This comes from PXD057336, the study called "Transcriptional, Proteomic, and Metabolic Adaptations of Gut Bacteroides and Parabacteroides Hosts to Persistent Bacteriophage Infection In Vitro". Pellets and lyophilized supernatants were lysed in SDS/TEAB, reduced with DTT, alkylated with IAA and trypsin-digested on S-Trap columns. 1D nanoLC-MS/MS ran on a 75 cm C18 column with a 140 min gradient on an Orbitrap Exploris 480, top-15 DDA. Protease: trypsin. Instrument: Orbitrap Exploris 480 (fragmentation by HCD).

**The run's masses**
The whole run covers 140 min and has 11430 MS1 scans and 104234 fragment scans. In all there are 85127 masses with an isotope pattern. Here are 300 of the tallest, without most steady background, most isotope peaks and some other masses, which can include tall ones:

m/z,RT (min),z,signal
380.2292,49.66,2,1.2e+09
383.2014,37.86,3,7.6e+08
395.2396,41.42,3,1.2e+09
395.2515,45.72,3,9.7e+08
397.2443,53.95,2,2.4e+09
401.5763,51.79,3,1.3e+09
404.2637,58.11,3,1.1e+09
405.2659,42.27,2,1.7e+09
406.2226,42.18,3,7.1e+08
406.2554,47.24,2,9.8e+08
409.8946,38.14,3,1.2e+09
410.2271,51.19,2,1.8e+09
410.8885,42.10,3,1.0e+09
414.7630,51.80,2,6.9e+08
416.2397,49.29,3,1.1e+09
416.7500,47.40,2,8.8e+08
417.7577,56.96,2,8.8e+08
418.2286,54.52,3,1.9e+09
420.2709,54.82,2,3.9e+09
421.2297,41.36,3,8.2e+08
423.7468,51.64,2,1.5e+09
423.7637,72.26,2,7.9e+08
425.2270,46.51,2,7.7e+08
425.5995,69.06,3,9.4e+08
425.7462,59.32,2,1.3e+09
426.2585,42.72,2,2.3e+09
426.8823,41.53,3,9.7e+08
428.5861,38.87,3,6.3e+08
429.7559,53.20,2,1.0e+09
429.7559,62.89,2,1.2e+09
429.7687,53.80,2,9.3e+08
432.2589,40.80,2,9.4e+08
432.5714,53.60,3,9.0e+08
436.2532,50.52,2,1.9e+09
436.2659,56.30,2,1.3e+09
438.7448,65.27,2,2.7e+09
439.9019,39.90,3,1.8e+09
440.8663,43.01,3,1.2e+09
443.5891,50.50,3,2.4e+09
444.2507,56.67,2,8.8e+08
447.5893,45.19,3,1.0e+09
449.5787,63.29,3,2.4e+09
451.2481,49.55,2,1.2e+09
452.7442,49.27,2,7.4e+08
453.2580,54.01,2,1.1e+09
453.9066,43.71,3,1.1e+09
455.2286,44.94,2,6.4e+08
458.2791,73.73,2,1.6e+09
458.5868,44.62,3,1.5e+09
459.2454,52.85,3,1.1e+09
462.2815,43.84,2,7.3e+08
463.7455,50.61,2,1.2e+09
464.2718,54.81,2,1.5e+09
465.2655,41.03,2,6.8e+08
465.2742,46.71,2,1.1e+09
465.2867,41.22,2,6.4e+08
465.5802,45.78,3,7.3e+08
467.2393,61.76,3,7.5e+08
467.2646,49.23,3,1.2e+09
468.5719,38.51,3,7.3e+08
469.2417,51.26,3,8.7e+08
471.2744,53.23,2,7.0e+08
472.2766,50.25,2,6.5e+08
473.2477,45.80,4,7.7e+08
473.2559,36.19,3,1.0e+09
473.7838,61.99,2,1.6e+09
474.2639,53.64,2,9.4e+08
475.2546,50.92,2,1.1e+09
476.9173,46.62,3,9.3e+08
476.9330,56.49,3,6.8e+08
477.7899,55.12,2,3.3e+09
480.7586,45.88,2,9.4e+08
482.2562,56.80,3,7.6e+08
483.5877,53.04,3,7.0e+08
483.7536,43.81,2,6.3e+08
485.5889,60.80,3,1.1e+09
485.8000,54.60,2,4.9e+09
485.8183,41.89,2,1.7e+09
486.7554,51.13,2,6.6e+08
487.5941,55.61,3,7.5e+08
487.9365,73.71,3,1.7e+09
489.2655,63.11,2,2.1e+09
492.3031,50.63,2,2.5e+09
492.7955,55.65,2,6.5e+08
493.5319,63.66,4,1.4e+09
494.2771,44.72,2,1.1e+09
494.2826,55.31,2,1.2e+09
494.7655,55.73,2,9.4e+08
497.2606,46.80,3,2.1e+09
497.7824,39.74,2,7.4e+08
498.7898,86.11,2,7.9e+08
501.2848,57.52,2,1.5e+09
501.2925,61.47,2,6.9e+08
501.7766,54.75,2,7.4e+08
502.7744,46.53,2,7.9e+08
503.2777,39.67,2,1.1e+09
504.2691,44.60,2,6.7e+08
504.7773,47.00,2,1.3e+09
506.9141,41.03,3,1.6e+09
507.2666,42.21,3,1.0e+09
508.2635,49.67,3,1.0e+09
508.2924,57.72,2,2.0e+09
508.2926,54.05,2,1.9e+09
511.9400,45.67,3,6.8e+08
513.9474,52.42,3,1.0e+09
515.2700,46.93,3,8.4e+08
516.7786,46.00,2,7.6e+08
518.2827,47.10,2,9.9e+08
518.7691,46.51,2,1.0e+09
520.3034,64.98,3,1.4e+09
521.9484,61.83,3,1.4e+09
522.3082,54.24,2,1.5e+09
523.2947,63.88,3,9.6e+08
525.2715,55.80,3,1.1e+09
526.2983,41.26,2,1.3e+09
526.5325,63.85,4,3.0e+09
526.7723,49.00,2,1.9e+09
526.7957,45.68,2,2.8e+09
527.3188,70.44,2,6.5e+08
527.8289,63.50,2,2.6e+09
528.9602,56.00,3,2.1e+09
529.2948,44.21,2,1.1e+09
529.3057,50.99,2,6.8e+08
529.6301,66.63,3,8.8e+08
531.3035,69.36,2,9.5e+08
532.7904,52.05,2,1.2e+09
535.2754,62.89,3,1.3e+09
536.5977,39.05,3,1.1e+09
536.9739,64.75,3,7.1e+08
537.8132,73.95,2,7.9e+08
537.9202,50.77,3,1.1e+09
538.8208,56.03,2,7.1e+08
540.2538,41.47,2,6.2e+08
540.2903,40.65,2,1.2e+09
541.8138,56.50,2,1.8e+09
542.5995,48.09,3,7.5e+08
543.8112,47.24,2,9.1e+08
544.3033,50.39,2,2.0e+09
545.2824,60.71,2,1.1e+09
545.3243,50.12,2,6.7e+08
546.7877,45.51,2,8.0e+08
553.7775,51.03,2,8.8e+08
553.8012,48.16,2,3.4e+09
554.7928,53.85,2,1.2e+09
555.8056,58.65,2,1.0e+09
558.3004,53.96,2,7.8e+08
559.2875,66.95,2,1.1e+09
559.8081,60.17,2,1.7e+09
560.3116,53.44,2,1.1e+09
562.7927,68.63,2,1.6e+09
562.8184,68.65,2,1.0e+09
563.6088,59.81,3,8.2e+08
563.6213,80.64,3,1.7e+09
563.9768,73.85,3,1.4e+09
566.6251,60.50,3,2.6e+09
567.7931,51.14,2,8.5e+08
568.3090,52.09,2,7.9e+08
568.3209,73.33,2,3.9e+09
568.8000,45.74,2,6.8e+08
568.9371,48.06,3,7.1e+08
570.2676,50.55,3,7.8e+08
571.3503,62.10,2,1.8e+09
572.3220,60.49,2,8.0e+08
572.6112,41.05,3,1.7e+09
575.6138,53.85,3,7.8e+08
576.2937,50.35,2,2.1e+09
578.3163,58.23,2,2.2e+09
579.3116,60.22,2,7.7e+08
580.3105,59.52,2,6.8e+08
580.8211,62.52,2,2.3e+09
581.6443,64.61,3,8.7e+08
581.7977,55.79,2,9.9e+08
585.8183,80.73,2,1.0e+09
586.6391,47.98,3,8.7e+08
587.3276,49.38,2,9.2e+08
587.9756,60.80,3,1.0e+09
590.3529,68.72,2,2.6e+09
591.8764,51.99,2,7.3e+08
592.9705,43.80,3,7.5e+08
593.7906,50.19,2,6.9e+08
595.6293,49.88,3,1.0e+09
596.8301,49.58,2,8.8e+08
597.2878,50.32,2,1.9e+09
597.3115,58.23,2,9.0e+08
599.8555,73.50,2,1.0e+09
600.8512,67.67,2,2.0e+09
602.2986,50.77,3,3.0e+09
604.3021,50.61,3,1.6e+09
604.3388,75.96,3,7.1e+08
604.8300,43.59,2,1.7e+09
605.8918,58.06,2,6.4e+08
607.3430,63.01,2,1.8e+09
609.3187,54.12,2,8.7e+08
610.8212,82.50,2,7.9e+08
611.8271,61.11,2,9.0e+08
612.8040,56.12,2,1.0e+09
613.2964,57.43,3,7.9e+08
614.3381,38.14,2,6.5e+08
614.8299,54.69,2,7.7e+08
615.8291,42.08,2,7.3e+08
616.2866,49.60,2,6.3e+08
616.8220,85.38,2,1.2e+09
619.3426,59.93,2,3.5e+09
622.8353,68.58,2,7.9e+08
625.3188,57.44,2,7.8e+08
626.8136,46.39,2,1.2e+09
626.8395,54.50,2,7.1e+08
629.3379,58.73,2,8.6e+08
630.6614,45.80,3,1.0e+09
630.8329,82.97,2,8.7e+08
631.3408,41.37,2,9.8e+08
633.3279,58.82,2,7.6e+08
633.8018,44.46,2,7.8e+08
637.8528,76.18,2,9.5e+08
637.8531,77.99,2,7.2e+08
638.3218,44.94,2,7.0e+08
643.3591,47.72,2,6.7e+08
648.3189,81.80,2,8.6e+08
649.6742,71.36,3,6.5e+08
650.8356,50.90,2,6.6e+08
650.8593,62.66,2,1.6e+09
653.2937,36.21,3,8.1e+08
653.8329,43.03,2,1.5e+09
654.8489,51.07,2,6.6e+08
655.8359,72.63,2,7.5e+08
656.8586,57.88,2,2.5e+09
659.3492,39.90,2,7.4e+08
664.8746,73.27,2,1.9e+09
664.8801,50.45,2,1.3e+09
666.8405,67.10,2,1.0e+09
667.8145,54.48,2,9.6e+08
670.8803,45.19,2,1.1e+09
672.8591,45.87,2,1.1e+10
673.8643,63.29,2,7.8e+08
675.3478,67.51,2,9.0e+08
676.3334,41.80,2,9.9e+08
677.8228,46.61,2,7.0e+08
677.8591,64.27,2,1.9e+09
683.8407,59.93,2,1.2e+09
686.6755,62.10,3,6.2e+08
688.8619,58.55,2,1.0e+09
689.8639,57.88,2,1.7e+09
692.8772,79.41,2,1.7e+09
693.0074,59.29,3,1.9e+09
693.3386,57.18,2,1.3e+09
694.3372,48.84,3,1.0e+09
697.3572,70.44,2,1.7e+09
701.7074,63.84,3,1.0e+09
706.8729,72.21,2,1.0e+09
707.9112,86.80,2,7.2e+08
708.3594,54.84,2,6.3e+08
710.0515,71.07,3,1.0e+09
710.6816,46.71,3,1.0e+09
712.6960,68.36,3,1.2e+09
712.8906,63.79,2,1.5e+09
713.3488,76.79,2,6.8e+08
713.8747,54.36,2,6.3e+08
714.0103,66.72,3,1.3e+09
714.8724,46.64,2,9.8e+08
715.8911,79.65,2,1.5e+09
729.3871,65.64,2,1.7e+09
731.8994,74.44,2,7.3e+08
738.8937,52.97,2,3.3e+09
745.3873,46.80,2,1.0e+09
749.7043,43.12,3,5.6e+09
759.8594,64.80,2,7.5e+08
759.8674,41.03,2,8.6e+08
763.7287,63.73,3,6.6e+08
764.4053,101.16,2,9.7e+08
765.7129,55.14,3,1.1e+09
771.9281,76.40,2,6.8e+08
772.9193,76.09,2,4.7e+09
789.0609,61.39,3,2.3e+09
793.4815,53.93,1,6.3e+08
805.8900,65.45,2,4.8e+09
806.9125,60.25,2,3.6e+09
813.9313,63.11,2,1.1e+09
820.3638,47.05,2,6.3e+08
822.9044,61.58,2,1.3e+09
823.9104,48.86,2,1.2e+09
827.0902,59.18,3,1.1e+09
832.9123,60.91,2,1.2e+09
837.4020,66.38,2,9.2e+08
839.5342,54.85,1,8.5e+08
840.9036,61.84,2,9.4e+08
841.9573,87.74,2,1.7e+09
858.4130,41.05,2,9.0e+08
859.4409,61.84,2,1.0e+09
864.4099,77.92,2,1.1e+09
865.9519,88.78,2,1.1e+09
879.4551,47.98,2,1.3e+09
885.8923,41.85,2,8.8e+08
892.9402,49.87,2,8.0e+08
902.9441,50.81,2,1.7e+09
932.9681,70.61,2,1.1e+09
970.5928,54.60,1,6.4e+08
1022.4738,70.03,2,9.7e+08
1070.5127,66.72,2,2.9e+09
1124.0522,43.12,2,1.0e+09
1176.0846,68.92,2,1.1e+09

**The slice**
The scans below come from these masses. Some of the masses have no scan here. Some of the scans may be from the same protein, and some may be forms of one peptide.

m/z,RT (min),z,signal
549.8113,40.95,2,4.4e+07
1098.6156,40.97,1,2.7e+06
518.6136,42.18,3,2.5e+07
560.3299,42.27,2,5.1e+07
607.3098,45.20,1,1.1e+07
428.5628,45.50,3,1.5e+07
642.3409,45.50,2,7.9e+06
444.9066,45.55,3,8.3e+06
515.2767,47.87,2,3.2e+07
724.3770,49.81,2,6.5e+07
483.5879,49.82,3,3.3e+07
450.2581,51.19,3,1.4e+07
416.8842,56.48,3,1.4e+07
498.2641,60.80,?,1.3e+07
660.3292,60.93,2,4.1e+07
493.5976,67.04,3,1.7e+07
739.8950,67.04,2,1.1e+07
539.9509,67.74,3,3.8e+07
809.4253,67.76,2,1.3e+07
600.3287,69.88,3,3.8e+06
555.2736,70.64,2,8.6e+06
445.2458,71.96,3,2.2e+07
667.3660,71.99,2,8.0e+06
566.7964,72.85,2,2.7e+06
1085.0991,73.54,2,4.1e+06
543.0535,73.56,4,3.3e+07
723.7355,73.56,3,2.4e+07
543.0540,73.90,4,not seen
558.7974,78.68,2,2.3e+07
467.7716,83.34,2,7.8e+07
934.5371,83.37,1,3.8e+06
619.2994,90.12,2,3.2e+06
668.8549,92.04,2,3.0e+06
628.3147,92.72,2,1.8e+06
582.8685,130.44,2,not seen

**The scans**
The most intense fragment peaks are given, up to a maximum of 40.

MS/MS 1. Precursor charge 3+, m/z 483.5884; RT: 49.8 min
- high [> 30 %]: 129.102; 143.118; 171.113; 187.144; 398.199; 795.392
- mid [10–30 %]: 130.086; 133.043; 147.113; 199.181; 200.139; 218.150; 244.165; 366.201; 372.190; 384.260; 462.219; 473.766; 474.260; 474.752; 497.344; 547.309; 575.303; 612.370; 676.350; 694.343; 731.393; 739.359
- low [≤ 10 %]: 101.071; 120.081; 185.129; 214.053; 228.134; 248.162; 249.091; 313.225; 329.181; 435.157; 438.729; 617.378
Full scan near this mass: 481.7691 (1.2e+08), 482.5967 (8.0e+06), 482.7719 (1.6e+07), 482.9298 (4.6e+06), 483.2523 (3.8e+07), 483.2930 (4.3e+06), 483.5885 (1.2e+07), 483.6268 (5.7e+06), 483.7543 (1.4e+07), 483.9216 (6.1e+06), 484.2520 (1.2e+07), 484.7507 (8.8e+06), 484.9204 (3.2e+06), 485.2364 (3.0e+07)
Candidate: KAIALDC(+57.02)TIDEAK isolated at M+1
How sure: 99%
Source protein: Tyrosine phenol-lyase (tpl, A0A6N2T0D5, Bacteroides intestinalis)
Peak labels: 129.102 [y1-H2O], 130.086 [y1-NH3], 133.043 [C(cam) immonium], 147.113 [y1], 200.139 [b2], 218.150 [y2], 313.225 [b3], 329.181 [y3-H2O], 384.260 [b4], 462.219 [y4], 497.344 [b5], 575.303 [y5], 612.370 [b6], 676.350 [y6]

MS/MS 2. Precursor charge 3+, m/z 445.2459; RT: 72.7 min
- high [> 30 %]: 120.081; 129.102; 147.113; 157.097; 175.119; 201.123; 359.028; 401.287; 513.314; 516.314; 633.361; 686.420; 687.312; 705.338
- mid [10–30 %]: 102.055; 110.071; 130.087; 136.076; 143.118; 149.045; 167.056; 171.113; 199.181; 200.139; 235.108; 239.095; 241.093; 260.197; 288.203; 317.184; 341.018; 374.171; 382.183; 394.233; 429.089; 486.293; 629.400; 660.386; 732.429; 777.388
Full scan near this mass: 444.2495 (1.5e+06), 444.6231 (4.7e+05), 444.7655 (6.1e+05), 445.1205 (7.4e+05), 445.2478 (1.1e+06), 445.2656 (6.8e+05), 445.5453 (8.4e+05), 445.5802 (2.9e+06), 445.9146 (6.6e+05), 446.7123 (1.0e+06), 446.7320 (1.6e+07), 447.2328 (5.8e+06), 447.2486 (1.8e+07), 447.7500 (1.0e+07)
Candidate: ENRFTGLDLLR
How sure: 99%
Source protein: Tyrosine phenol-lyase (tpl, A0A6N2T0D5, Bacteroides intestinalis)
Peak labels: 102.055 [a1], 120.081 [F immonium], 175.119 [y1], 288.203 [y2], 382.183 [b3-H2O], 394.233 [y7^2+], 401.287 [y3], 516.314 [y4], 629.400 [y5], 686.420 [y6], 705.338 [b6]

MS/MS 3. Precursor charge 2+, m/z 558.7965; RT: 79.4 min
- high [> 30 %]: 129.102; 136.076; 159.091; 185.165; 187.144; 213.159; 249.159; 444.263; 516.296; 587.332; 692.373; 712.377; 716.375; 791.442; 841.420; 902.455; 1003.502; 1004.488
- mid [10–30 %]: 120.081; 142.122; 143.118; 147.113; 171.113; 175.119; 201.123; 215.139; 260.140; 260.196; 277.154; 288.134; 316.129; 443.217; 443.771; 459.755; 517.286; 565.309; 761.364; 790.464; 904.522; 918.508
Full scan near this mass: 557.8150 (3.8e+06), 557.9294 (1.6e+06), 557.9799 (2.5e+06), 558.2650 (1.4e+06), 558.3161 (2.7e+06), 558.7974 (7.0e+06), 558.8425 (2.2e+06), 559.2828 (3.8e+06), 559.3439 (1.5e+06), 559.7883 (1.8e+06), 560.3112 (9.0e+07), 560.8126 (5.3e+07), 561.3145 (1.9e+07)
Candidate: ITWEAPLMR
How sure: 99%
Source protein: Tyrosine phenol-lyase (tpl, A0A6N2T0D5, Bacteroides intestinalis)
Peak labels: 159.091 [W immonium], 175.119 [y1], 187.144 [a2], 215.139 [b2], 443.217 [y7-NH3^2+], 516.296 [y4], 587.332 [y5], 716.375 [y6], 902.455 [y7], 1003.502 [y8]

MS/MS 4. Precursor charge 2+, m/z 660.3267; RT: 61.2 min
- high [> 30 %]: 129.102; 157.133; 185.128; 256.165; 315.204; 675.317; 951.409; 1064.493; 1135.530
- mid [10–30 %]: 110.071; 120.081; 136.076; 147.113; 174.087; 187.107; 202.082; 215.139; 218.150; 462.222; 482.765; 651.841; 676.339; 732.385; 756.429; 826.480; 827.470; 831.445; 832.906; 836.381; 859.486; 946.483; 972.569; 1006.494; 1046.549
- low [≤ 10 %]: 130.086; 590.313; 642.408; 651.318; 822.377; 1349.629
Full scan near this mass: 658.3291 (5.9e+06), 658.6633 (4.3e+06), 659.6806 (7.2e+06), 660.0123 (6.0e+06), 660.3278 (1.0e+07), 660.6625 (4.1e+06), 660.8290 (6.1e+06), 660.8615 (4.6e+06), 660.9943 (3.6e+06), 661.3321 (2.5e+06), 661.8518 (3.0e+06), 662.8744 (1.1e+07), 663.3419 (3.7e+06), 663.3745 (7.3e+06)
Candidate: AIALDC(+57.02)TIDEAK
How sure: 99%
Source protein: Tyrosine phenol-lyase (tpl, A0A6N2T0D5, Bacteroides intestinalis)
Peak labels: 129.102 [y1-H2O], 130.086 [y1-NH3], 147.113 [y1], 157.133 [a2], 185.128 [b2], 215.139 [TI internal], 218.150 [y2], 256.165 [b3], 462.222 [y4], 651.318 [parent-H2O^2+], 836.381 [y7], 951.409 [y8], 1064.493 [y9], 1135.530 [y10]

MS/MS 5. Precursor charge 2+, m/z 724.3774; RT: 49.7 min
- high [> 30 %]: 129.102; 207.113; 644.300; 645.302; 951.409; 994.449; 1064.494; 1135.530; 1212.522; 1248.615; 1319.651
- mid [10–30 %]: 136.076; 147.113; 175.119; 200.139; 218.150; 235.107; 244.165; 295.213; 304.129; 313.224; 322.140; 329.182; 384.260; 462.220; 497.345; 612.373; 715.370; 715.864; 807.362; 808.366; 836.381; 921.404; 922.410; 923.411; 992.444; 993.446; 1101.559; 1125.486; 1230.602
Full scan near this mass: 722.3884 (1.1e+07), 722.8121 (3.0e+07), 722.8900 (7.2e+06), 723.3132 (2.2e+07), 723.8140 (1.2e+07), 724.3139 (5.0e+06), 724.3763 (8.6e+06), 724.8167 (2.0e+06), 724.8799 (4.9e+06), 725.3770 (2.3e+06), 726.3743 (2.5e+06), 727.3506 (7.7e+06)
Relative to scan 4, the neutral mass is about 128.10 Da heavier. The peaks in common include scan 4's y1, y2, y4, y7, y8, y9 and y10. Moved by the same mass: that scan's b2 to 313.224 (b3 here), b3 to 384.260 (b4 here).
Candidate: KAIALDC(+57.02)TIDEAK
How sure: 99%
Source protein: Tyrosine phenol-lyase (tpl, A0A6N2T0D5, Bacteroides intestinalis)
Peak labels: 129.102 [y1-H2O], 147.113 [y1], 200.139 [b2], 218.150 [y2], 295.213 [b3-H2O], 313.224 [b3], 329.182 [y3-H2O], 384.260 [b4], 462.220 [y4], 497.345 [b5], 612.373 [b6], 715.370 [parent-H2O^2+], 715.864 [parent-NH3^2+], 836.381 [y7], 951.409 [y8], 1064.494 [y9], 1101.559 [b10], 1135.530 [y10], 1230.602 [b11], 1248.615 [y11], 1319.651 [y12]
Likely also present: AYSMANYPAEGDR, 2+, precursor 722.81. Ions: 175.119 [y1], 235.107 [b2], 322.140 [b3], 644.300 [y6], 807.362 [y7], 921.404 [y8], 992.444 [y9]

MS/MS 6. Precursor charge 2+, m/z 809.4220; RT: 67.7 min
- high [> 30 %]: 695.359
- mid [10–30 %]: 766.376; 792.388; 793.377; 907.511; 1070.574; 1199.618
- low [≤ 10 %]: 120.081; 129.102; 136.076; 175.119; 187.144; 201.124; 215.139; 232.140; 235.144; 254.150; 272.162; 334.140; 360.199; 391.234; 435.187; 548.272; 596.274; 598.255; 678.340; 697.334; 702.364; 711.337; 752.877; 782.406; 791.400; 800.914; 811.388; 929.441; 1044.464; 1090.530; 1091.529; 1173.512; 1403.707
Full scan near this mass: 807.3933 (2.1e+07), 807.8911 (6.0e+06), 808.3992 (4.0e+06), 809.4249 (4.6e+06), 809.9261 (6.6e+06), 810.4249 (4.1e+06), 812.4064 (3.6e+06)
Candidate: LTGFEYVIPTHQGR
How sure: 99%
Source protein: Tyrosine phenol-lyase (tpl, A0A6N2T0D5, Bacteroides intestinalis)
Peak labels: 120.081 [F immonium], 136.076 [Y immonium], 175.119 [y1], 187.144 [a2], 215.139 [b2], 232.140 [y2], 254.150 [b3-H2O], 272.162 [b3], 334.140 [GFE internal], 360.199 [y3], 435.187 [TGFE internal], 548.272 [b5], 695.359 [y6], 702.364 [y12^2+], 711.337 [b6], 752.877 [y13^2+], 792.388 [b7-H2O], 800.914 [parent-NH3^2+], 907.511 [y8], 1070.574 [y9], 1199.618 [y10], 1403.707 [y12]

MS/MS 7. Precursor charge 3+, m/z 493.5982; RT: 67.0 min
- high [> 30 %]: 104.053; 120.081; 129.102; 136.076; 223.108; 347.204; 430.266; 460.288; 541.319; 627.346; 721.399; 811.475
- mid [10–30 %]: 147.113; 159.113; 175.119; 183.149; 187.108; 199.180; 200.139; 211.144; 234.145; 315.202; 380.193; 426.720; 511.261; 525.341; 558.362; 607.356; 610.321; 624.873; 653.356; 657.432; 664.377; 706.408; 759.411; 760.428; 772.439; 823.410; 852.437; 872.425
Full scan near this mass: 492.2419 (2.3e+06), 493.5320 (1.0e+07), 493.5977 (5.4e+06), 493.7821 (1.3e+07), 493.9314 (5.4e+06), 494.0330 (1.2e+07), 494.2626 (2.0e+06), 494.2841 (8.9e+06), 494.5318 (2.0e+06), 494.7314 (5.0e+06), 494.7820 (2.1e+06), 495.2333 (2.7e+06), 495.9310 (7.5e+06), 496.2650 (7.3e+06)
Candidate: KDGIVNMGGFIATR
How sure: 99%
Source protein: Tyrosine phenol-lyase (tpl, A0A6N2T0D5, Bacteroides intestinalis)
Peak labels: 104.053 [M immonium], 120.081 [F immonium], 175.119 [y1], 347.204 [y3], 426.720 [y8^2+], 460.288 [y4], 607.356 [y5], 610.321 [b6-NH3], 627.346 [b6], 664.377 [y6], 721.399 [y7], 852.437 [y8], 872.425 [b9]

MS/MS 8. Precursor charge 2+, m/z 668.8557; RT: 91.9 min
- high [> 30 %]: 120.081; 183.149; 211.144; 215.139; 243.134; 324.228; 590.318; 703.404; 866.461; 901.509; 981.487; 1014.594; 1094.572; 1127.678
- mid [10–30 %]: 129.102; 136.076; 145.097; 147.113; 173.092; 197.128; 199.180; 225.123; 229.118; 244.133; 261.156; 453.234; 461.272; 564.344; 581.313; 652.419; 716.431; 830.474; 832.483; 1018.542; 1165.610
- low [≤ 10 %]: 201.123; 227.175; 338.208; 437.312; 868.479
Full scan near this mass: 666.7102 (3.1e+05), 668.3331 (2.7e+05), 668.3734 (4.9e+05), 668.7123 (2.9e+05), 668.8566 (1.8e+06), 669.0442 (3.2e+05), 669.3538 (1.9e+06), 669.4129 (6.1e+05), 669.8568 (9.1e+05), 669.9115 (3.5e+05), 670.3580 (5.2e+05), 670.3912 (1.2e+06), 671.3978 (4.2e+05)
Candidate: ELLDYIESINK
How sure: 99%
Source protein: Probable GTP-binding protein EngB (engB, A0A3E4IKZ1, Bacteroides intestinalis)
Peak labels: 129.102 [y1-H2O], 136.076 [Y immonium], 147.113 [y1], 215.139 [a2], 225.123 [b2-H2O], 243.134 [b2], 261.156 [y2], 338.208 [b3-H2O], 453.234 [b4-H2O], 461.272 [y4], 590.318 [y5], 703.404 [y6], 866.461 [y7], 981.487 [y8], 1094.572 [y9]

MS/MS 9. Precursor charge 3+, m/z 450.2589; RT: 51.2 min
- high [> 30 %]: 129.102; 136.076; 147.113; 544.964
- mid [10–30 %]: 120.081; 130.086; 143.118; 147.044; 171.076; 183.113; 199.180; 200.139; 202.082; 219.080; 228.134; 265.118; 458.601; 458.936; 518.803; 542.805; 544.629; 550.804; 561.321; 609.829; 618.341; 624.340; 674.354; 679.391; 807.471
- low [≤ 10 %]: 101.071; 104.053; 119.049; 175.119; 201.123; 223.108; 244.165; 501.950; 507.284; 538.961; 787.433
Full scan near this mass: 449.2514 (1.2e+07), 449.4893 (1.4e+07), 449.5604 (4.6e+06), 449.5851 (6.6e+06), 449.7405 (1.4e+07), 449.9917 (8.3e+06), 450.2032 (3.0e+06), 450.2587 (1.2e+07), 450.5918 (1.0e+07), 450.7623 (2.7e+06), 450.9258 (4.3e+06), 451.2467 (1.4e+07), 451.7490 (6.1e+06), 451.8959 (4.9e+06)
Candidate: LNSNIQQYLKK
How sure: 90%
Source protein: Probable GTP-binding protein EngB (engB, A0A3E4IKZ1, Bacteroides intestinalis)
Peak labels: 101.071 [Q immonium], 129.102 [y1-H2O], 130.086 [y1-NH3], 136.076 [Y immonium], 147.113 [y1], 200.139 [a2], 228.134 [b2], 561.321 [y9^2+], 609.829 [y10-NH3^2+], 618.341 [y10^2+], 807.471 [y6]

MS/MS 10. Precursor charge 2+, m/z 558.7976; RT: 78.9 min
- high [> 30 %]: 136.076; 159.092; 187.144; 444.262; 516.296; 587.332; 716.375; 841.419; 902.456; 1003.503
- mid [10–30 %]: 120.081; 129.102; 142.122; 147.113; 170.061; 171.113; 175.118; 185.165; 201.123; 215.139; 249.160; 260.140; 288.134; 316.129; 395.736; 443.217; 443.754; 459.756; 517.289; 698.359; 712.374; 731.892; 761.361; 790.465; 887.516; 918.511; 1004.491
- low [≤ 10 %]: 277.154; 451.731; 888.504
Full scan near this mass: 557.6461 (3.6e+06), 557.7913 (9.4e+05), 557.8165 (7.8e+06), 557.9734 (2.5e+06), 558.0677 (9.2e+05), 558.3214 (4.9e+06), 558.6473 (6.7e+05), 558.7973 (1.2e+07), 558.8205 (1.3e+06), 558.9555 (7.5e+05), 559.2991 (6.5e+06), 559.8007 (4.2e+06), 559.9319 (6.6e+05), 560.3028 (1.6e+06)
The same precursor as scan 3 and at about the same time. The peaks in common include scan 3's b2, y1, y4, y5, y6, y7 and y8.
Candidate: ITWEAPLMR
How sure: 99%
Source protein: Tyrosine phenol-lyase (tpl, A0A6N2T0D5, Bacteroides intestinalis)
Peak labels: 159.092 [W immonium], 175.118 [y1], 187.144 [a2], 215.139 [b2], 260.140 [TW-CO internal], 288.134 [TW internal], 316.129 [WE internal], 443.217 [y7-NH3^2+], 451.731 [y7^2+], 516.296 [y4], 587.332 [y5], 716.375 [y6], 902.456 [y7], 1003.503 [y8]

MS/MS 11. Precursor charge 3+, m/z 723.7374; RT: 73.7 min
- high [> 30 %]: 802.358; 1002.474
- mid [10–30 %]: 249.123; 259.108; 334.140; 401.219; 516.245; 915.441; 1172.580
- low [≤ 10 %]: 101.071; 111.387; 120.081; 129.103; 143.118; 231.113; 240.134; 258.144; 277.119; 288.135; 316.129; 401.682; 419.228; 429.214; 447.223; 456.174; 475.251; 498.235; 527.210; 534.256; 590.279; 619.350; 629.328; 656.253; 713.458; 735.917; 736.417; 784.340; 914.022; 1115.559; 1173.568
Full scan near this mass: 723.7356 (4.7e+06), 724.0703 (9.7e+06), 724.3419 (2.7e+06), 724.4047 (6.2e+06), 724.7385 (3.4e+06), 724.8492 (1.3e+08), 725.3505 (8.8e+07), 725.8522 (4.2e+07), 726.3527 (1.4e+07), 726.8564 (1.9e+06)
Candidate: NTQLEIPFKGNVDPVKLEK
How sure: 60%
Source protein: Tyrosine phenol-lyase (tpl, A0A6N2T0D5, Bacteroides intestinalis), if the peptide is right
Peak labels: 101.071 [Q immonium], 120.081 [F immonium], 129.103 [y1-H2O], 258.144 [y2-H2O], 713.458 [y6], 735.917 [y13^2+], 736.417 [y13^2+ 13C]

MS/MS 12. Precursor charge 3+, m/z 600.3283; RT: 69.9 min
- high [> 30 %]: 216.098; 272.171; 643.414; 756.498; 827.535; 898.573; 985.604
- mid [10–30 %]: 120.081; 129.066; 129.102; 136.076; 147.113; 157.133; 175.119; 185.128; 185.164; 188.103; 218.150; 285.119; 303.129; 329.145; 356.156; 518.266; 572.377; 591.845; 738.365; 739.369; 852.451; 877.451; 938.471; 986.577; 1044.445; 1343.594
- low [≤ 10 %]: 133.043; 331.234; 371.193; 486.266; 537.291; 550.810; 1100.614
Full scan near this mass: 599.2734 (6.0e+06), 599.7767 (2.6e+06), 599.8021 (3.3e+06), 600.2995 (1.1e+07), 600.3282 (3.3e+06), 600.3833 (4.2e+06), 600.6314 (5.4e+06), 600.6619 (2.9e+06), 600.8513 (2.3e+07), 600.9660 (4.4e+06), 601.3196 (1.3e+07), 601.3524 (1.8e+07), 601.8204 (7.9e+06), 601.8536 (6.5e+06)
Candidate: NTQLEIPFKGNVDPVK
How sure: 60%
Source protein: Tyrosine phenol-lyase (tpl, A0A6N2T0D5, Bacteroides intestinalis), if the peptide is right
Peak labels: 120.081 [F immonium], 129.102 [y1-H2O], 147.113 [y1], 188.103 [a2], 216.098 [b2], 550.810 [y10^2+], 1100.614 [y10]
Likely also present: TNSAALAQILAK, 2+, precursor 600.85. Ions: 218.150 [y2], 303.129 [b3], 331.234 [y3], 572.377 [y5], 643.414 [y6], 756.498 [y7], 827.535 [y8], 898.573 [y9], 985.604 [y10]

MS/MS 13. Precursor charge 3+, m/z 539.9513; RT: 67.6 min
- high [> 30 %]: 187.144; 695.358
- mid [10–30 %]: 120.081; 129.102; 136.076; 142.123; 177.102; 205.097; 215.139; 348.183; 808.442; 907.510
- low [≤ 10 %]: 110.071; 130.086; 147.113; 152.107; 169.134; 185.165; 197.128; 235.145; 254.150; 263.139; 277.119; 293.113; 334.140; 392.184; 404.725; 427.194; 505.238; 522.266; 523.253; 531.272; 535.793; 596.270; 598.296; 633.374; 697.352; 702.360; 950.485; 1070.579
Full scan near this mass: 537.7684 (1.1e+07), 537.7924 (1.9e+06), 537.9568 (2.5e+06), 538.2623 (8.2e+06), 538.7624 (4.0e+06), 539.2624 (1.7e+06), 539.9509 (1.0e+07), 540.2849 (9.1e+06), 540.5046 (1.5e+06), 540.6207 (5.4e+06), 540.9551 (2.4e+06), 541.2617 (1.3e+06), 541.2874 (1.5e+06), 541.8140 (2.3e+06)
The same neutral mass as scan 6, in a different charge state and at about the same time. The peaks in common include that scan's b2, y6, y8, y9 and y12^2+.
Candidate: LTGFEYVIPTHQGR
How sure: 90%
Source protein: Tyrosine phenol-lyase (tpl, A0A6N2T0D5, Bacteroides intestinalis)
Peak labels: 110.071 [H immonium], 120.081 [F immonium], 136.076 [Y immonium], 177.102 [GF-CO internal], 187.144 [a2], 197.128 [b2-H2O], 205.097 [GF internal], 215.139 [b2], 235.145 [YV-CO internal], 254.150 [b3-H2O], 263.139 [YV internal], 277.119 [FE internal], 293.113 [EY internal], 334.140 [GFE internal], 348.183 [y6^2+], 392.184 [EYV internal], 404.725 [y7^2+], 535.793 [y9^2+], 695.358 [y6], 702.360 [y12^2+], 808.442 [y7], 907.510 [y8], 1070.579 [y9]

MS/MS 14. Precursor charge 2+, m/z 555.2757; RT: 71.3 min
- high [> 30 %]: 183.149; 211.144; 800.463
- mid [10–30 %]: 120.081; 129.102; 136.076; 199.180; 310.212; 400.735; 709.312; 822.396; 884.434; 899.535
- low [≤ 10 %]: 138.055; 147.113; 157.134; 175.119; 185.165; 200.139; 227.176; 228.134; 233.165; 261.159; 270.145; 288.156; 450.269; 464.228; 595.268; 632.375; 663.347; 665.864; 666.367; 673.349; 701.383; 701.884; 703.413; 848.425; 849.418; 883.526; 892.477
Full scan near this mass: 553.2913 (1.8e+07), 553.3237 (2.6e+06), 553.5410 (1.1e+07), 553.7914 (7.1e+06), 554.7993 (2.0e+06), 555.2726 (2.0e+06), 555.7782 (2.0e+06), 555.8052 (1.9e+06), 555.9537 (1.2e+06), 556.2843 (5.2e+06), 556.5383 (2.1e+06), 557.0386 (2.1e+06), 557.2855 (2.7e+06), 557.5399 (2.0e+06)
Candidate: SSLINMMTGR
How sure: 90%
Source protein: Probable GTP-binding protein EngB (engB, A0A3E4IKZ1, Bacteroides intestinalis)
Peak labels: 175.119 [y1], 270.145 [b3-H2O], 288.156 [b3], 464.228 [y4], 595.268 [y5], 709.312 [y6], 822.396 [y7]

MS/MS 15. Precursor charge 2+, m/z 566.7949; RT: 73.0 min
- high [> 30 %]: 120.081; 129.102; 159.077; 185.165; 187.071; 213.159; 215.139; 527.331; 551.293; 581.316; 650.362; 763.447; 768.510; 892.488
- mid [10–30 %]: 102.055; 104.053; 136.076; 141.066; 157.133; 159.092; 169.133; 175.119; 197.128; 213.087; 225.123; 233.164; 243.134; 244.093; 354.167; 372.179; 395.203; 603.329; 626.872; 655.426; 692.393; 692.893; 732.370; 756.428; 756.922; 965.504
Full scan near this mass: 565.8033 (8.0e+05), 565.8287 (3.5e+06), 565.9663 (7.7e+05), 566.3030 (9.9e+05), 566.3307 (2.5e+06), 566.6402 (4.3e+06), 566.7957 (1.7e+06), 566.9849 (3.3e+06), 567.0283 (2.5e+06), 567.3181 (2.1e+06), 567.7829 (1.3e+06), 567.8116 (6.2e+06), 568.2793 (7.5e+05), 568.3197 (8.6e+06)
Against scan 10, this peptide measures about 15.99 Da heavier. Shared peaks include scan 10's b2 and y1. Moved by the same mass: scan 10's y5 to 603.329, y6 to 732.370.
Candidate: ITWEAPLM(+15.99)R
How sure: 90%
Source protein: Tyrosine phenol-lyase (tpl, A0A6N2T0D5, Bacteroides intestinalis)
Peak labels: 102.055 [E immonium], 104.053 [M immonium], 159.092 [W immonium], 175.119 [y1], 197.128 [b2-H2O], 215.139 [b2], 603.329 [y5], 732.370 [y6]
Likely also present: GEGAMDAANILKPALAR, 3+, precursor 566.64. Ions: 187.071 [b2], 244.093 [b3], 527.331 [y5], 655.426 [y6], 768.510 [y7]

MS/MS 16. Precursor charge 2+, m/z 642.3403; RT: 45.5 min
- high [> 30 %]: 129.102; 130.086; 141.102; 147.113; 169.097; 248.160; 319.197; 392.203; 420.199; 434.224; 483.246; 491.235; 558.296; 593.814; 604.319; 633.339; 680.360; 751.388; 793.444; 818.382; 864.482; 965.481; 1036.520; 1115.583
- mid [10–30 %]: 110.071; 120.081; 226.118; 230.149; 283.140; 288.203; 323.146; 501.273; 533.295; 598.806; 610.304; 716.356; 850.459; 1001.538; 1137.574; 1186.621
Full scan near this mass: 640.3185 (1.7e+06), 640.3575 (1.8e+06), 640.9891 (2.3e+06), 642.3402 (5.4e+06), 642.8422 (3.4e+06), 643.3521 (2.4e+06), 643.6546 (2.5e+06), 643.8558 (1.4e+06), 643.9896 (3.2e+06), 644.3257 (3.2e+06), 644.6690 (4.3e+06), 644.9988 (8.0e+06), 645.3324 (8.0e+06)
Candidate: PAGGHAIFVDATK
How sure: 99%
Source protein: Tyrosine phenol-lyase (tpl, A0A6N2T0D5, Bacteroides intestinalis)
Peak labels: 110.071 [H immonium], 120.081 [F immonium], 129.102 [y1-H2O], 130.086 [y1-NH3], 141.102 [a2], 147.113 [y1], 169.097 [b2], 226.118 [b3], 230.149 [y2-H2O], 248.160 [y2], 283.140 [b4], 319.197 [y3], 323.146 [AGGH internal], 392.203 [a5], 420.199 [b5], 434.224 [y4], 483.246 [b10^2+], 491.235 [b6], 501.273 [y9^2+], 533.295 [y5], 558.296 [y11^2+], 593.814 [y12^2+], 604.319 [b7], 633.339 [parent-H2O^2+], 680.360 [y6], 751.388 [b8], 793.444 [y7], 850.459 [b9], 864.482 [y8], 965.481 [b10], 1001.538 [y9], 1036.520 [b11], 1115.583 [y11], 1137.574 [b12], 1186.621 [y12]

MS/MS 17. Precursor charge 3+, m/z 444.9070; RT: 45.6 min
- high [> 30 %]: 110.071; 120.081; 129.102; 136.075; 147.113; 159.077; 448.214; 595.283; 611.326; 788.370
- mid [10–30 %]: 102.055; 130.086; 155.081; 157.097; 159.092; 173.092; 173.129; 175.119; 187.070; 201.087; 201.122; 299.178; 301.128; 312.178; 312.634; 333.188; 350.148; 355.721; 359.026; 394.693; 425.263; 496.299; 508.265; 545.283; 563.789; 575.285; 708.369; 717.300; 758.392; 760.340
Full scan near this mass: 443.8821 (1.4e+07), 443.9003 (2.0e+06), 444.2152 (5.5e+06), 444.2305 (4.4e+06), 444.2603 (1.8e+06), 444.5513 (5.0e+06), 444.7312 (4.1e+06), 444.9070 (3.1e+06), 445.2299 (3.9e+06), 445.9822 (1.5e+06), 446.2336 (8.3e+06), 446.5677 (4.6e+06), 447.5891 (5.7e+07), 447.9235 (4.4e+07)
Candidate: YHKPVLFDSAR
How sure: 95%
Source protein: Tyrosine phenol-lyase (tpl, A0A6N2T0D5, Bacteroides intestinalis)
Peak labels: 110.071 [H immonium], 120.081 [F immonium], 136.075 [Y immonium], 175.119 [y1], 301.128 [b2], 333.188 [y3], 448.214 [y4], 508.265 [b4-H2O], 595.283 [y5], 708.369 [y6]

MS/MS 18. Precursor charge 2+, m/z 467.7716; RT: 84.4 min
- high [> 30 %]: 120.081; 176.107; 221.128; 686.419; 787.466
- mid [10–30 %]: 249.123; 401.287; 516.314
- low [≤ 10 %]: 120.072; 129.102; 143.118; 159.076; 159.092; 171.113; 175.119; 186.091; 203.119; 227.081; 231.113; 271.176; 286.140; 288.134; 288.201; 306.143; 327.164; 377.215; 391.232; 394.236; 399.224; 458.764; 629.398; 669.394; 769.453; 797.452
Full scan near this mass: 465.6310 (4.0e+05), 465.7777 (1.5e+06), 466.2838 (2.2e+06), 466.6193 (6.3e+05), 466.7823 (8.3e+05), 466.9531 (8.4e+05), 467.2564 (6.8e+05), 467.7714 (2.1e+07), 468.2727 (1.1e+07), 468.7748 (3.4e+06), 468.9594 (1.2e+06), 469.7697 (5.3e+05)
Compared with scan 2, the neutral mass is about 399.19 Da lighter. Shared peaks include scan 2's y1, y2, y3, y4, y5, y6 and y7^2+. Moved by the same mass: scan 2's b6 to 306.143 (b3 here).
Candidate: FTGLDLLR
How sure: 99%
Source protein: Tyrosine phenol-lyase (tpl, A0A6N2T0D5, Bacteroides intestinalis)
Peak labels: 120.081 [F immonium], 143.118 [GL-CO internal], 159.076 [TG internal], 171.113 [GL internal], 175.119 [y1], 221.128 [a2], 231.113 [b2-H2O], 249.123 [b2], 271.176 [y2-NH3], 286.140 [GLD internal], 288.134 [b3-H2O], 288.201 [y2], 306.143 [b3], 394.236 [y7^2+], 399.224 [GLDL internal], 401.287 [y3], 458.764 [parent-H2O^2+], 516.314 [y4], 629.398 [y5], 669.394 [y6-NH3], 686.419 [y6], 769.453 [y7-H2O], 787.466 [y7]

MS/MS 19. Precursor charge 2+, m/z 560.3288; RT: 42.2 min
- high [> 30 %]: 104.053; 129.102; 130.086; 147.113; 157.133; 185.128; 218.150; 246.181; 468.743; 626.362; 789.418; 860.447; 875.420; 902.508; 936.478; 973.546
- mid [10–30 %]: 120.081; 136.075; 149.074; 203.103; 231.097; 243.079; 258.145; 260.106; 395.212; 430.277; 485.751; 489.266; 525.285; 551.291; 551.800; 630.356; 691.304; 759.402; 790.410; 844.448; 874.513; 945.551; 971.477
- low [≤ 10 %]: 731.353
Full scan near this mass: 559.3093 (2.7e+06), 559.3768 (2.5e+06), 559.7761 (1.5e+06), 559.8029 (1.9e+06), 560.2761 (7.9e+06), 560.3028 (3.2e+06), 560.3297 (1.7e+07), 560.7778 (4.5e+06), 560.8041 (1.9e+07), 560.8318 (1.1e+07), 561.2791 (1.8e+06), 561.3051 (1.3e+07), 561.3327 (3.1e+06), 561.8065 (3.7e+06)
Candidate: IRQVEYLAK
How sure: 99%
Source protein: Tyrosine phenol-lyase (tpl, A0A6N2T0D5, Bacteroides intestinalis)
Peak labels: 129.102 [y1-H2O], 130.086 [y1-NH3], 136.075 [Y immonium], 147.113 [y1], 218.150 [y2], 395.212 [b6^2+], 626.362 [b5], 789.418 [b6], 874.513 [a7], 902.508 [b7], 945.551 [a8], 973.546 [b8]

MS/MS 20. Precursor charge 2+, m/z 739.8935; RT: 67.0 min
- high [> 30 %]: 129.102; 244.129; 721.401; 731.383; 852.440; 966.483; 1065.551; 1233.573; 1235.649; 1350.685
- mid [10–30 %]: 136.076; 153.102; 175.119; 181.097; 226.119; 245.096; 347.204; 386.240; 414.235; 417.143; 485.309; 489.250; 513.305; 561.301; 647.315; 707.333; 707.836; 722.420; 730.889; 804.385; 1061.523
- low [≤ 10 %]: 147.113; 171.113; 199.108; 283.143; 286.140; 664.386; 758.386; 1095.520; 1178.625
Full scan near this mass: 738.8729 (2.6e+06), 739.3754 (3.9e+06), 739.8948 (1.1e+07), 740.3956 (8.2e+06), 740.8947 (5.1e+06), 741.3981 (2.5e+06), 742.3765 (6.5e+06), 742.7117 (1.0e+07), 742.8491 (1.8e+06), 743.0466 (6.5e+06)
Same neutral mass as scan 7, in a different charge state and at about the same time. Recurring here: scan 7's y1, y3, y7 and y8.
Candidate: KDGIVNMGGFIATR
How sure: 99%
Source protein: Tyrosine phenol-lyase (tpl, A0A6N2T0D5, Bacteroides intestinalis)
Peak labels: 171.113 [GI internal], 175.119 [y1], 226.119 [b2-H2O], 244.129 [b2], 283.143 [b3-H2O], 286.140 [DGI internal], 347.204 [y3], 386.240 [a4], 414.235 [b4], 485.309 [a5], 513.305 [b5], 721.401 [y7], 730.889 [parent-H2O^2+], 731.383 [parent-NH3^2+], 758.386 [b7], 852.440 [y8], 966.483 [y9], 1065.551 [y10], 1178.625 [y11], 1235.649 [y12], 1350.685 [y13]

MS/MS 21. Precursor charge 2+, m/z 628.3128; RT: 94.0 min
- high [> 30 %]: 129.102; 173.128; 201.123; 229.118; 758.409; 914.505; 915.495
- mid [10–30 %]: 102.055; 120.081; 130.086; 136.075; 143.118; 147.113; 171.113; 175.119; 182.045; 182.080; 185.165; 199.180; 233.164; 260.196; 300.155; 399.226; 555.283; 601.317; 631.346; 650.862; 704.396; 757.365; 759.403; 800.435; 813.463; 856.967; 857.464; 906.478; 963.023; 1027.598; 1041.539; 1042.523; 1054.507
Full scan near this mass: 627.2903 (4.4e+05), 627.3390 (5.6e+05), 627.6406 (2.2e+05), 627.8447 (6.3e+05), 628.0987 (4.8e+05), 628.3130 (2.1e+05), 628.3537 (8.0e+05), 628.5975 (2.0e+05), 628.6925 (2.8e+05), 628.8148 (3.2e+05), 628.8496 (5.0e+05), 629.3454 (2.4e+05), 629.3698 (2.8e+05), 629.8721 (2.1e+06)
Candidate: no confident match

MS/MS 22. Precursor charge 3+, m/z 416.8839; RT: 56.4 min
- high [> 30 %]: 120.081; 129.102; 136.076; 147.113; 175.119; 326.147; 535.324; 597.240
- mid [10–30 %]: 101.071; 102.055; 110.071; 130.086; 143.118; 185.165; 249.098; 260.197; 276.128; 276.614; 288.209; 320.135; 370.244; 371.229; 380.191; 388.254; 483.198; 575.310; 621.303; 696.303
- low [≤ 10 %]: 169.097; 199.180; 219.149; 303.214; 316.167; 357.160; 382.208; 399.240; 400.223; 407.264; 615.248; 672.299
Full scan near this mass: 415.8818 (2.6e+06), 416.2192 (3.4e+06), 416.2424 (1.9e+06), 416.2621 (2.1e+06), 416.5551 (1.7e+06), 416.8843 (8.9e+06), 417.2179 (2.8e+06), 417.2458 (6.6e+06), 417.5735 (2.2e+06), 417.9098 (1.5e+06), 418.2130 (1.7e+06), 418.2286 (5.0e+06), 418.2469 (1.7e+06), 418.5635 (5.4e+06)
Candidate: EAHYNVFQLK
How sure: 99%
Source protein: Tyrosine phenol-lyase (tpl, A0A6N2T0D5, Bacteroides intestinalis)
Peak labels: 101.071 [Q immonium], 102.055 [a1], 110.071 [H immonium], 120.081 [F immonium], 129.102 [y1-H2O], 130.086 [y1-NH3], 136.076 [Y immonium], 147.113 [y1], 260.197 [y2], 320.135 [b3-H2O], 370.244 [y3-H2O], 371.229 [y3-NH3], 388.254 [y3], 483.198 [b4-H2O], 535.324 [y4], 597.240 [b5-H2O], 615.248 [b5], 696.303 [b6-H2O]

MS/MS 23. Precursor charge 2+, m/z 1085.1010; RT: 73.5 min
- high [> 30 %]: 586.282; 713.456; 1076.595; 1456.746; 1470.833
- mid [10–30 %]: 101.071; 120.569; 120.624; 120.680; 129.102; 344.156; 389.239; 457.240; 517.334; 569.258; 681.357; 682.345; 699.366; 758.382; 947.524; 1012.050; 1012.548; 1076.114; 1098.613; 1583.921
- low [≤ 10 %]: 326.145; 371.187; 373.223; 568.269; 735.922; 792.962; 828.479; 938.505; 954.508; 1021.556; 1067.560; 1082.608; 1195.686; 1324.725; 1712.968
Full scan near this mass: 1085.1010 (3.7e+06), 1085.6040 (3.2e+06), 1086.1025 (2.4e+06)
Candidate: NTQLEIPFKGNVDPVKLEK
How sure: 99%
Source protein: Tyrosine phenol-lyase (tpl, A0A6N2T0D5, Bacteroides intestinalis)
Peak labels: 101.071 [Q immonium], 129.102 [y1-H2O], 326.145 [b3-H2O], 344.156 [b3], 373.223 [PFK internal], 389.239 [y3], 457.240 [b4], 517.334 [y4], 568.269 [b5-H2O], 569.258 [b5-NH3], 586.282 [b5], 681.357 [b6-H2O], 682.345 [b6-NH3], 699.366 [b6], 713.456 [y6], 735.922 [y13^2+], 828.479 [y7], 947.524 [b17^2+], 1012.050 [b18^2+], 1012.548 [b18^2+ 13C], 1076.595 [parent-NH3^2+], 1098.613 [y10], 1456.746 [b13], 1470.833 [y13], 1583.921 [y14], 1712.968 [y15]

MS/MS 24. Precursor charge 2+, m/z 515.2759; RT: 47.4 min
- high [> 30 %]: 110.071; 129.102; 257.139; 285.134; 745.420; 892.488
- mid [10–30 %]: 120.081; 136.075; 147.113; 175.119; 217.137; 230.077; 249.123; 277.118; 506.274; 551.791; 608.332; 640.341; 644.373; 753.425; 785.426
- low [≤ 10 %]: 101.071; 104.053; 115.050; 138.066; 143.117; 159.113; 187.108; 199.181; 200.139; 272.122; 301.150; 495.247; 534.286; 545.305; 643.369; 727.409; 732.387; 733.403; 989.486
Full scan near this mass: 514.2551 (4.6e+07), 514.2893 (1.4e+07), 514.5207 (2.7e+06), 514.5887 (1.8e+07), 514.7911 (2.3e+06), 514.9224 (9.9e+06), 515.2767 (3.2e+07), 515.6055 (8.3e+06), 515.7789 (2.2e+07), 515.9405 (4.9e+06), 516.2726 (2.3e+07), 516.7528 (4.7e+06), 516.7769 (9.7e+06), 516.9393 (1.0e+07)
Candidate: HFTVQLER
How sure: 99%
Source protein: Tyrosine phenol-lyase (tpl, A0A6N2T0D5, Bacteroides intestinalis)
Peak labels: 101.071 [Q immonium], 110.071 [H immonium], 120.081 [F immonium], 175.119 [y1], 249.123 [FT internal], 257.139 [a2], 285.134 [b2], 506.274 [parent-H2O^2+], 545.305 [y4], 644.373 [y5], 727.409 [y6-H2O], 745.420 [y6], 892.488 [y7]

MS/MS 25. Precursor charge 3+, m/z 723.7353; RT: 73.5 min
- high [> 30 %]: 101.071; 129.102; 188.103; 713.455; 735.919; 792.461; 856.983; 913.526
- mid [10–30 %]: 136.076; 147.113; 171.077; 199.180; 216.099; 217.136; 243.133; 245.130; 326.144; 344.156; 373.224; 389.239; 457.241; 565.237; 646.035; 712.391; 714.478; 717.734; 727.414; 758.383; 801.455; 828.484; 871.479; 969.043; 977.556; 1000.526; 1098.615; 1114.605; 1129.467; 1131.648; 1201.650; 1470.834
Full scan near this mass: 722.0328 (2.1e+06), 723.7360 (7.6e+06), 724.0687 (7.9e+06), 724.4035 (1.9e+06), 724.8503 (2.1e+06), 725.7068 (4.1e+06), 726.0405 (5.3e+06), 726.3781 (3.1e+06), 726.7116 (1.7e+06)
The same neutral mass as scan 23, at another charge and at about the same time. Shared peaks include scan 23's b3, b4, y3, y6, y7, y10, y13 and y13^2+.
Candidate: NTQLEIPFKGNVDPVKLEK
How sure: 99%
Source protein: Tyrosine phenol-lyase (tpl, A0A6N2T0D5, Bacteroides intestinalis)
Peak labels: 101.071 [Q immonium], 129.102 [y1-H2O], 147.113 [y1], 188.103 [a2], 216.099 [b2], 243.133 [LE internal], 245.130 [PF internal], 326.144 [b3-H2O], 344.156 [b3], 373.224 [PFK internal], 389.239 [y3], 457.241 [b4], 713.455 [y6], 717.734 [parent-H2O^3+], 735.919 [y13^2+], 792.461 [y14^2+], 828.484 [y7], 856.983 [y15^2+], 913.526 [y16^2+], 969.043 [y17-NH3^2+], 977.556 [y17^2+], 1098.615 [y10], 1470.834 [y13]

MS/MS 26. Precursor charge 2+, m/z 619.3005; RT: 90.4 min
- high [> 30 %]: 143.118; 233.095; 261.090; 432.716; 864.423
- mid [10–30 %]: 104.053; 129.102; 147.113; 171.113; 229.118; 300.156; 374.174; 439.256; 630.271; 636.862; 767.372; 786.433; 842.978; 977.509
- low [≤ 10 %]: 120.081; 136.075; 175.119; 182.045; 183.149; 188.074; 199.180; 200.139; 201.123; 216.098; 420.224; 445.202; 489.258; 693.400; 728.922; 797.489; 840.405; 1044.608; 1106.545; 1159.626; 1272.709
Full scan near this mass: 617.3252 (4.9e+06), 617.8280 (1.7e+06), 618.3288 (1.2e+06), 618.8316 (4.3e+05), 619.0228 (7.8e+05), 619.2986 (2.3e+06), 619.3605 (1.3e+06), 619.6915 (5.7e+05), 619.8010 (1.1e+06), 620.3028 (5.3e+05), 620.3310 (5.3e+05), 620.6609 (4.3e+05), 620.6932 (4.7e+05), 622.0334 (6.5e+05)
Candidate: MELPFAESWK
How sure: 99%
Source protein: Tyrosine phenol-lyase (tpl, A0A6N2T0D5, Bacteroides intestinalis)
Peak labels: 104.053 [M immonium], 120.081 [F immonium], 129.102 [y1-H2O], 147.113 [y1], 233.095 [a2], 261.090 [b2], 374.174 [b3], 420.224 [y3], 432.716 [y7^2+], 489.258 [y8^2+], 767.372 [y6], 864.423 [y7], 977.509 [y8], 1106.545 [y9]

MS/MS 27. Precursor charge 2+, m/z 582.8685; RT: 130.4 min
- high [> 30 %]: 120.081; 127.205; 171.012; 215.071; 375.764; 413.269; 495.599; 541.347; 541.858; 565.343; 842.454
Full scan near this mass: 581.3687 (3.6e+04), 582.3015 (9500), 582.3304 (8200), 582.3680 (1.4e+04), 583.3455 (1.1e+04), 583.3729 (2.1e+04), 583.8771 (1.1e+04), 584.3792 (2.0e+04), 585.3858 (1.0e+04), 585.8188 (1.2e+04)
Candidate: no peptide assigned

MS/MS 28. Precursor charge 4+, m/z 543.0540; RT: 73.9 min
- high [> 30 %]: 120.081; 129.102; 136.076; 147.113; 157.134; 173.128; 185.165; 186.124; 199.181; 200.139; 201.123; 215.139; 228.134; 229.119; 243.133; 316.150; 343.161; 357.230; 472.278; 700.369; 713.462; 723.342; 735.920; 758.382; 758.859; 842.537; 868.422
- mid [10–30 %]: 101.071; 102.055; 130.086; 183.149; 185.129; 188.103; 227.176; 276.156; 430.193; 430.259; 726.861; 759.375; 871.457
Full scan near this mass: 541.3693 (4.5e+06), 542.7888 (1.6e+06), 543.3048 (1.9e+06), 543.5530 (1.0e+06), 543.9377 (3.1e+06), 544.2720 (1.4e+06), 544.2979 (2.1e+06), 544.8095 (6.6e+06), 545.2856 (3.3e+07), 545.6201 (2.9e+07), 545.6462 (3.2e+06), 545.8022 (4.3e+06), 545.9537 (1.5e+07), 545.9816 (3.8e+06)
The same neutral mass as scan 25, at another charge and at about the same time. Recurring here: scan 25's y1, y6 and y13^2+.
Candidate: NTQLEIPFKGNVDPVKLEK
How sure: 60%
Source protein: Tyrosine phenol-lyase (tpl, A0A6N2T0D5, Bacteroides intestinalis), if the peptide is right
Peak labels: 101.071 [Q immonium], 102.055 [E immonium], 120.081 [F immonium], 129.102 [y1-H2O], 130.086 [y1-NH3], 147.113 [y1], 188.103 [a2], 276.156 [y2], 357.230 [y6^2+], 713.462 [y6], 735.920 [y13^2+]

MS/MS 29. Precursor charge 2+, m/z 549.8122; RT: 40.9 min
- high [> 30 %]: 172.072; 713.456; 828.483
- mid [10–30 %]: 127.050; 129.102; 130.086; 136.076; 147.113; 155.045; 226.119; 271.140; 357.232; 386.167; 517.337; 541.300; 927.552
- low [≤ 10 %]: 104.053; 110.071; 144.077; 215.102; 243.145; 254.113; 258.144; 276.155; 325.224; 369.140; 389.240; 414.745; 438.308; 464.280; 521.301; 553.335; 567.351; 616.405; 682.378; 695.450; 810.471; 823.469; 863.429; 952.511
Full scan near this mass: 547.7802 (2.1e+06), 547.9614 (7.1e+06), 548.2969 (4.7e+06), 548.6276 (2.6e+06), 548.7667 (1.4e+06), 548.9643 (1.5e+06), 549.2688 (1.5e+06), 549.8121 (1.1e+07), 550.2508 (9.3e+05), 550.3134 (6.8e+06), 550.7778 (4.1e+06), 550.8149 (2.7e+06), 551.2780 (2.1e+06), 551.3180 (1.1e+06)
Relative to scan 25, this peptide measures about 1070.57 Da lighter. The peaks in common include scan 25's y1, y3, y6 and y7.
Candidate: GNVDPVKLEK
How sure: 99%
Source protein: Tyrosine phenol-lyase (tpl, A0A6N2T0D5, Bacteroides intestinalis)
Peak labels: 129.102 [y1-H2O], 130.086 [y1-NH3], 144.077 [a2], 147.113 [y1], 155.045 [b2-NH3], 172.072 [b2], 215.102 [VD internal], 243.145 [a3], 254.113 [b3-NH3], 258.144 [y2-H2O], 271.140 [b3], 276.155 [y2], 325.224 [PVK internal], 357.232 [y6^2+], 369.140 [b4-NH3], 386.167 [b4], 389.240 [y3], 414.745 [y7^2+], 438.308 [PVKL internal], 464.280 [y8^2+], 517.337 [y4], 521.301 [y9^2+], 541.300 [parent-NH3^2+], 567.351 [PVKLE internal], 616.405 [y5], 695.450 [y6-H2O], 713.456 [y6], 810.471 [y7-H2O], 823.469 [b8], 828.483 [y7], 927.552 [y8], 952.511 [b9]

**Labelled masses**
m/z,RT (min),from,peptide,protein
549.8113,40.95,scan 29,GNVDPVKLEK,tpl
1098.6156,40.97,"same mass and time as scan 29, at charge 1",GNVDPVKLEK,tpl
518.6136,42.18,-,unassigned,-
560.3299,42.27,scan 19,IRQVEYLAK,tpl
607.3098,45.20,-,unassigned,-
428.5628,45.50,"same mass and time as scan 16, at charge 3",PAGGHAIFVDATK,tpl
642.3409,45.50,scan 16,PAGGHAIFVDATK,tpl
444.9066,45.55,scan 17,YHKPVLFDSAR,tpl
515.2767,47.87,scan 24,HFTVQLER,tpl
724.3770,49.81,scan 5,KAIALDC(+57.02)TIDEAK,tpl
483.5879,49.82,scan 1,KAIALDC(+57.02)TIDEAK isolated at M+1,tpl
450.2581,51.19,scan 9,LNSNIQQYLKK,engB
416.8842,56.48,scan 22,EAHYNVFQLK,tpl
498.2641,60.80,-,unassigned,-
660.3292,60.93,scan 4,AIALDC(+57.02)TIDEAK,tpl
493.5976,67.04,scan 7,KDGIVNMGGFIATR,tpl
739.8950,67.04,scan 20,KDGIVNMGGFIATR,tpl
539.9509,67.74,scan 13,LTGFEYVIPTHQGR,tpl
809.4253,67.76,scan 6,LTGFEYVIPTHQGR,tpl
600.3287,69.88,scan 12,NTQLEIPFKGNVDPVK (uncertain),"tpl, if the peptide is right"
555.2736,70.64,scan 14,SSLINMMTGR,engB
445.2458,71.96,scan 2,ENRFTGLDLLR,tpl
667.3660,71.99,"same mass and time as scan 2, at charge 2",ENRFTGLDLLR,tpl
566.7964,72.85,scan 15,ITWEAPLM(+15.99)R,tpl
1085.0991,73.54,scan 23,NTQLEIPFKGNVDPVKLEK,tpl
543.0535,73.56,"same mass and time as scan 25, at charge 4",NTQLEIPFKGNVDPVKLEK,tpl
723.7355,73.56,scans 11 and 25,NTQLEIPFKGNVDPVKLEK,tpl
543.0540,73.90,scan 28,NTQLEIPFKGNVDPVKLEK (uncertain),"tpl, if the peptide is right"
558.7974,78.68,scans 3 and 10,ITWEAPLMR,tpl
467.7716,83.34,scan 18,FTGLDLLR,tpl
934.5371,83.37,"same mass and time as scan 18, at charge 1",FTGLDLLR,tpl
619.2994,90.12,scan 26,MELPFAESWK,tpl
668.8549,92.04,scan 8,ELLDYIESINK,engB
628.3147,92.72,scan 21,unassigned,-
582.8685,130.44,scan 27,unassigned,-

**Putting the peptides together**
- Scans 1, 2, 3, 4, 5, 6, 7, 10, 13, 15, 16, 17, 18, 19, 20, 22, 23, 24, 25, 26 and 29: 15 peptides of Tyrosine phenol-lyase (tpl, A0A6N2T0D5, Bacteroides intestinalis). These scans cover residues 1-10, 31-40, 88-101, 135-166, 207-217, 257-270, 319-327, 339-351, 394-404 and 440-456 of its 457 residues. Scans 11, 12 and 28 may belong here too.
- Scans 8, 9 and 14: 3 peptides of Probable GTP-binding protein EngB (engB, A0A3E4IKZ1, Bacteroides intestinalis). These scans cover residues 37-46, 152-162 and 186-196 of its 201 residues.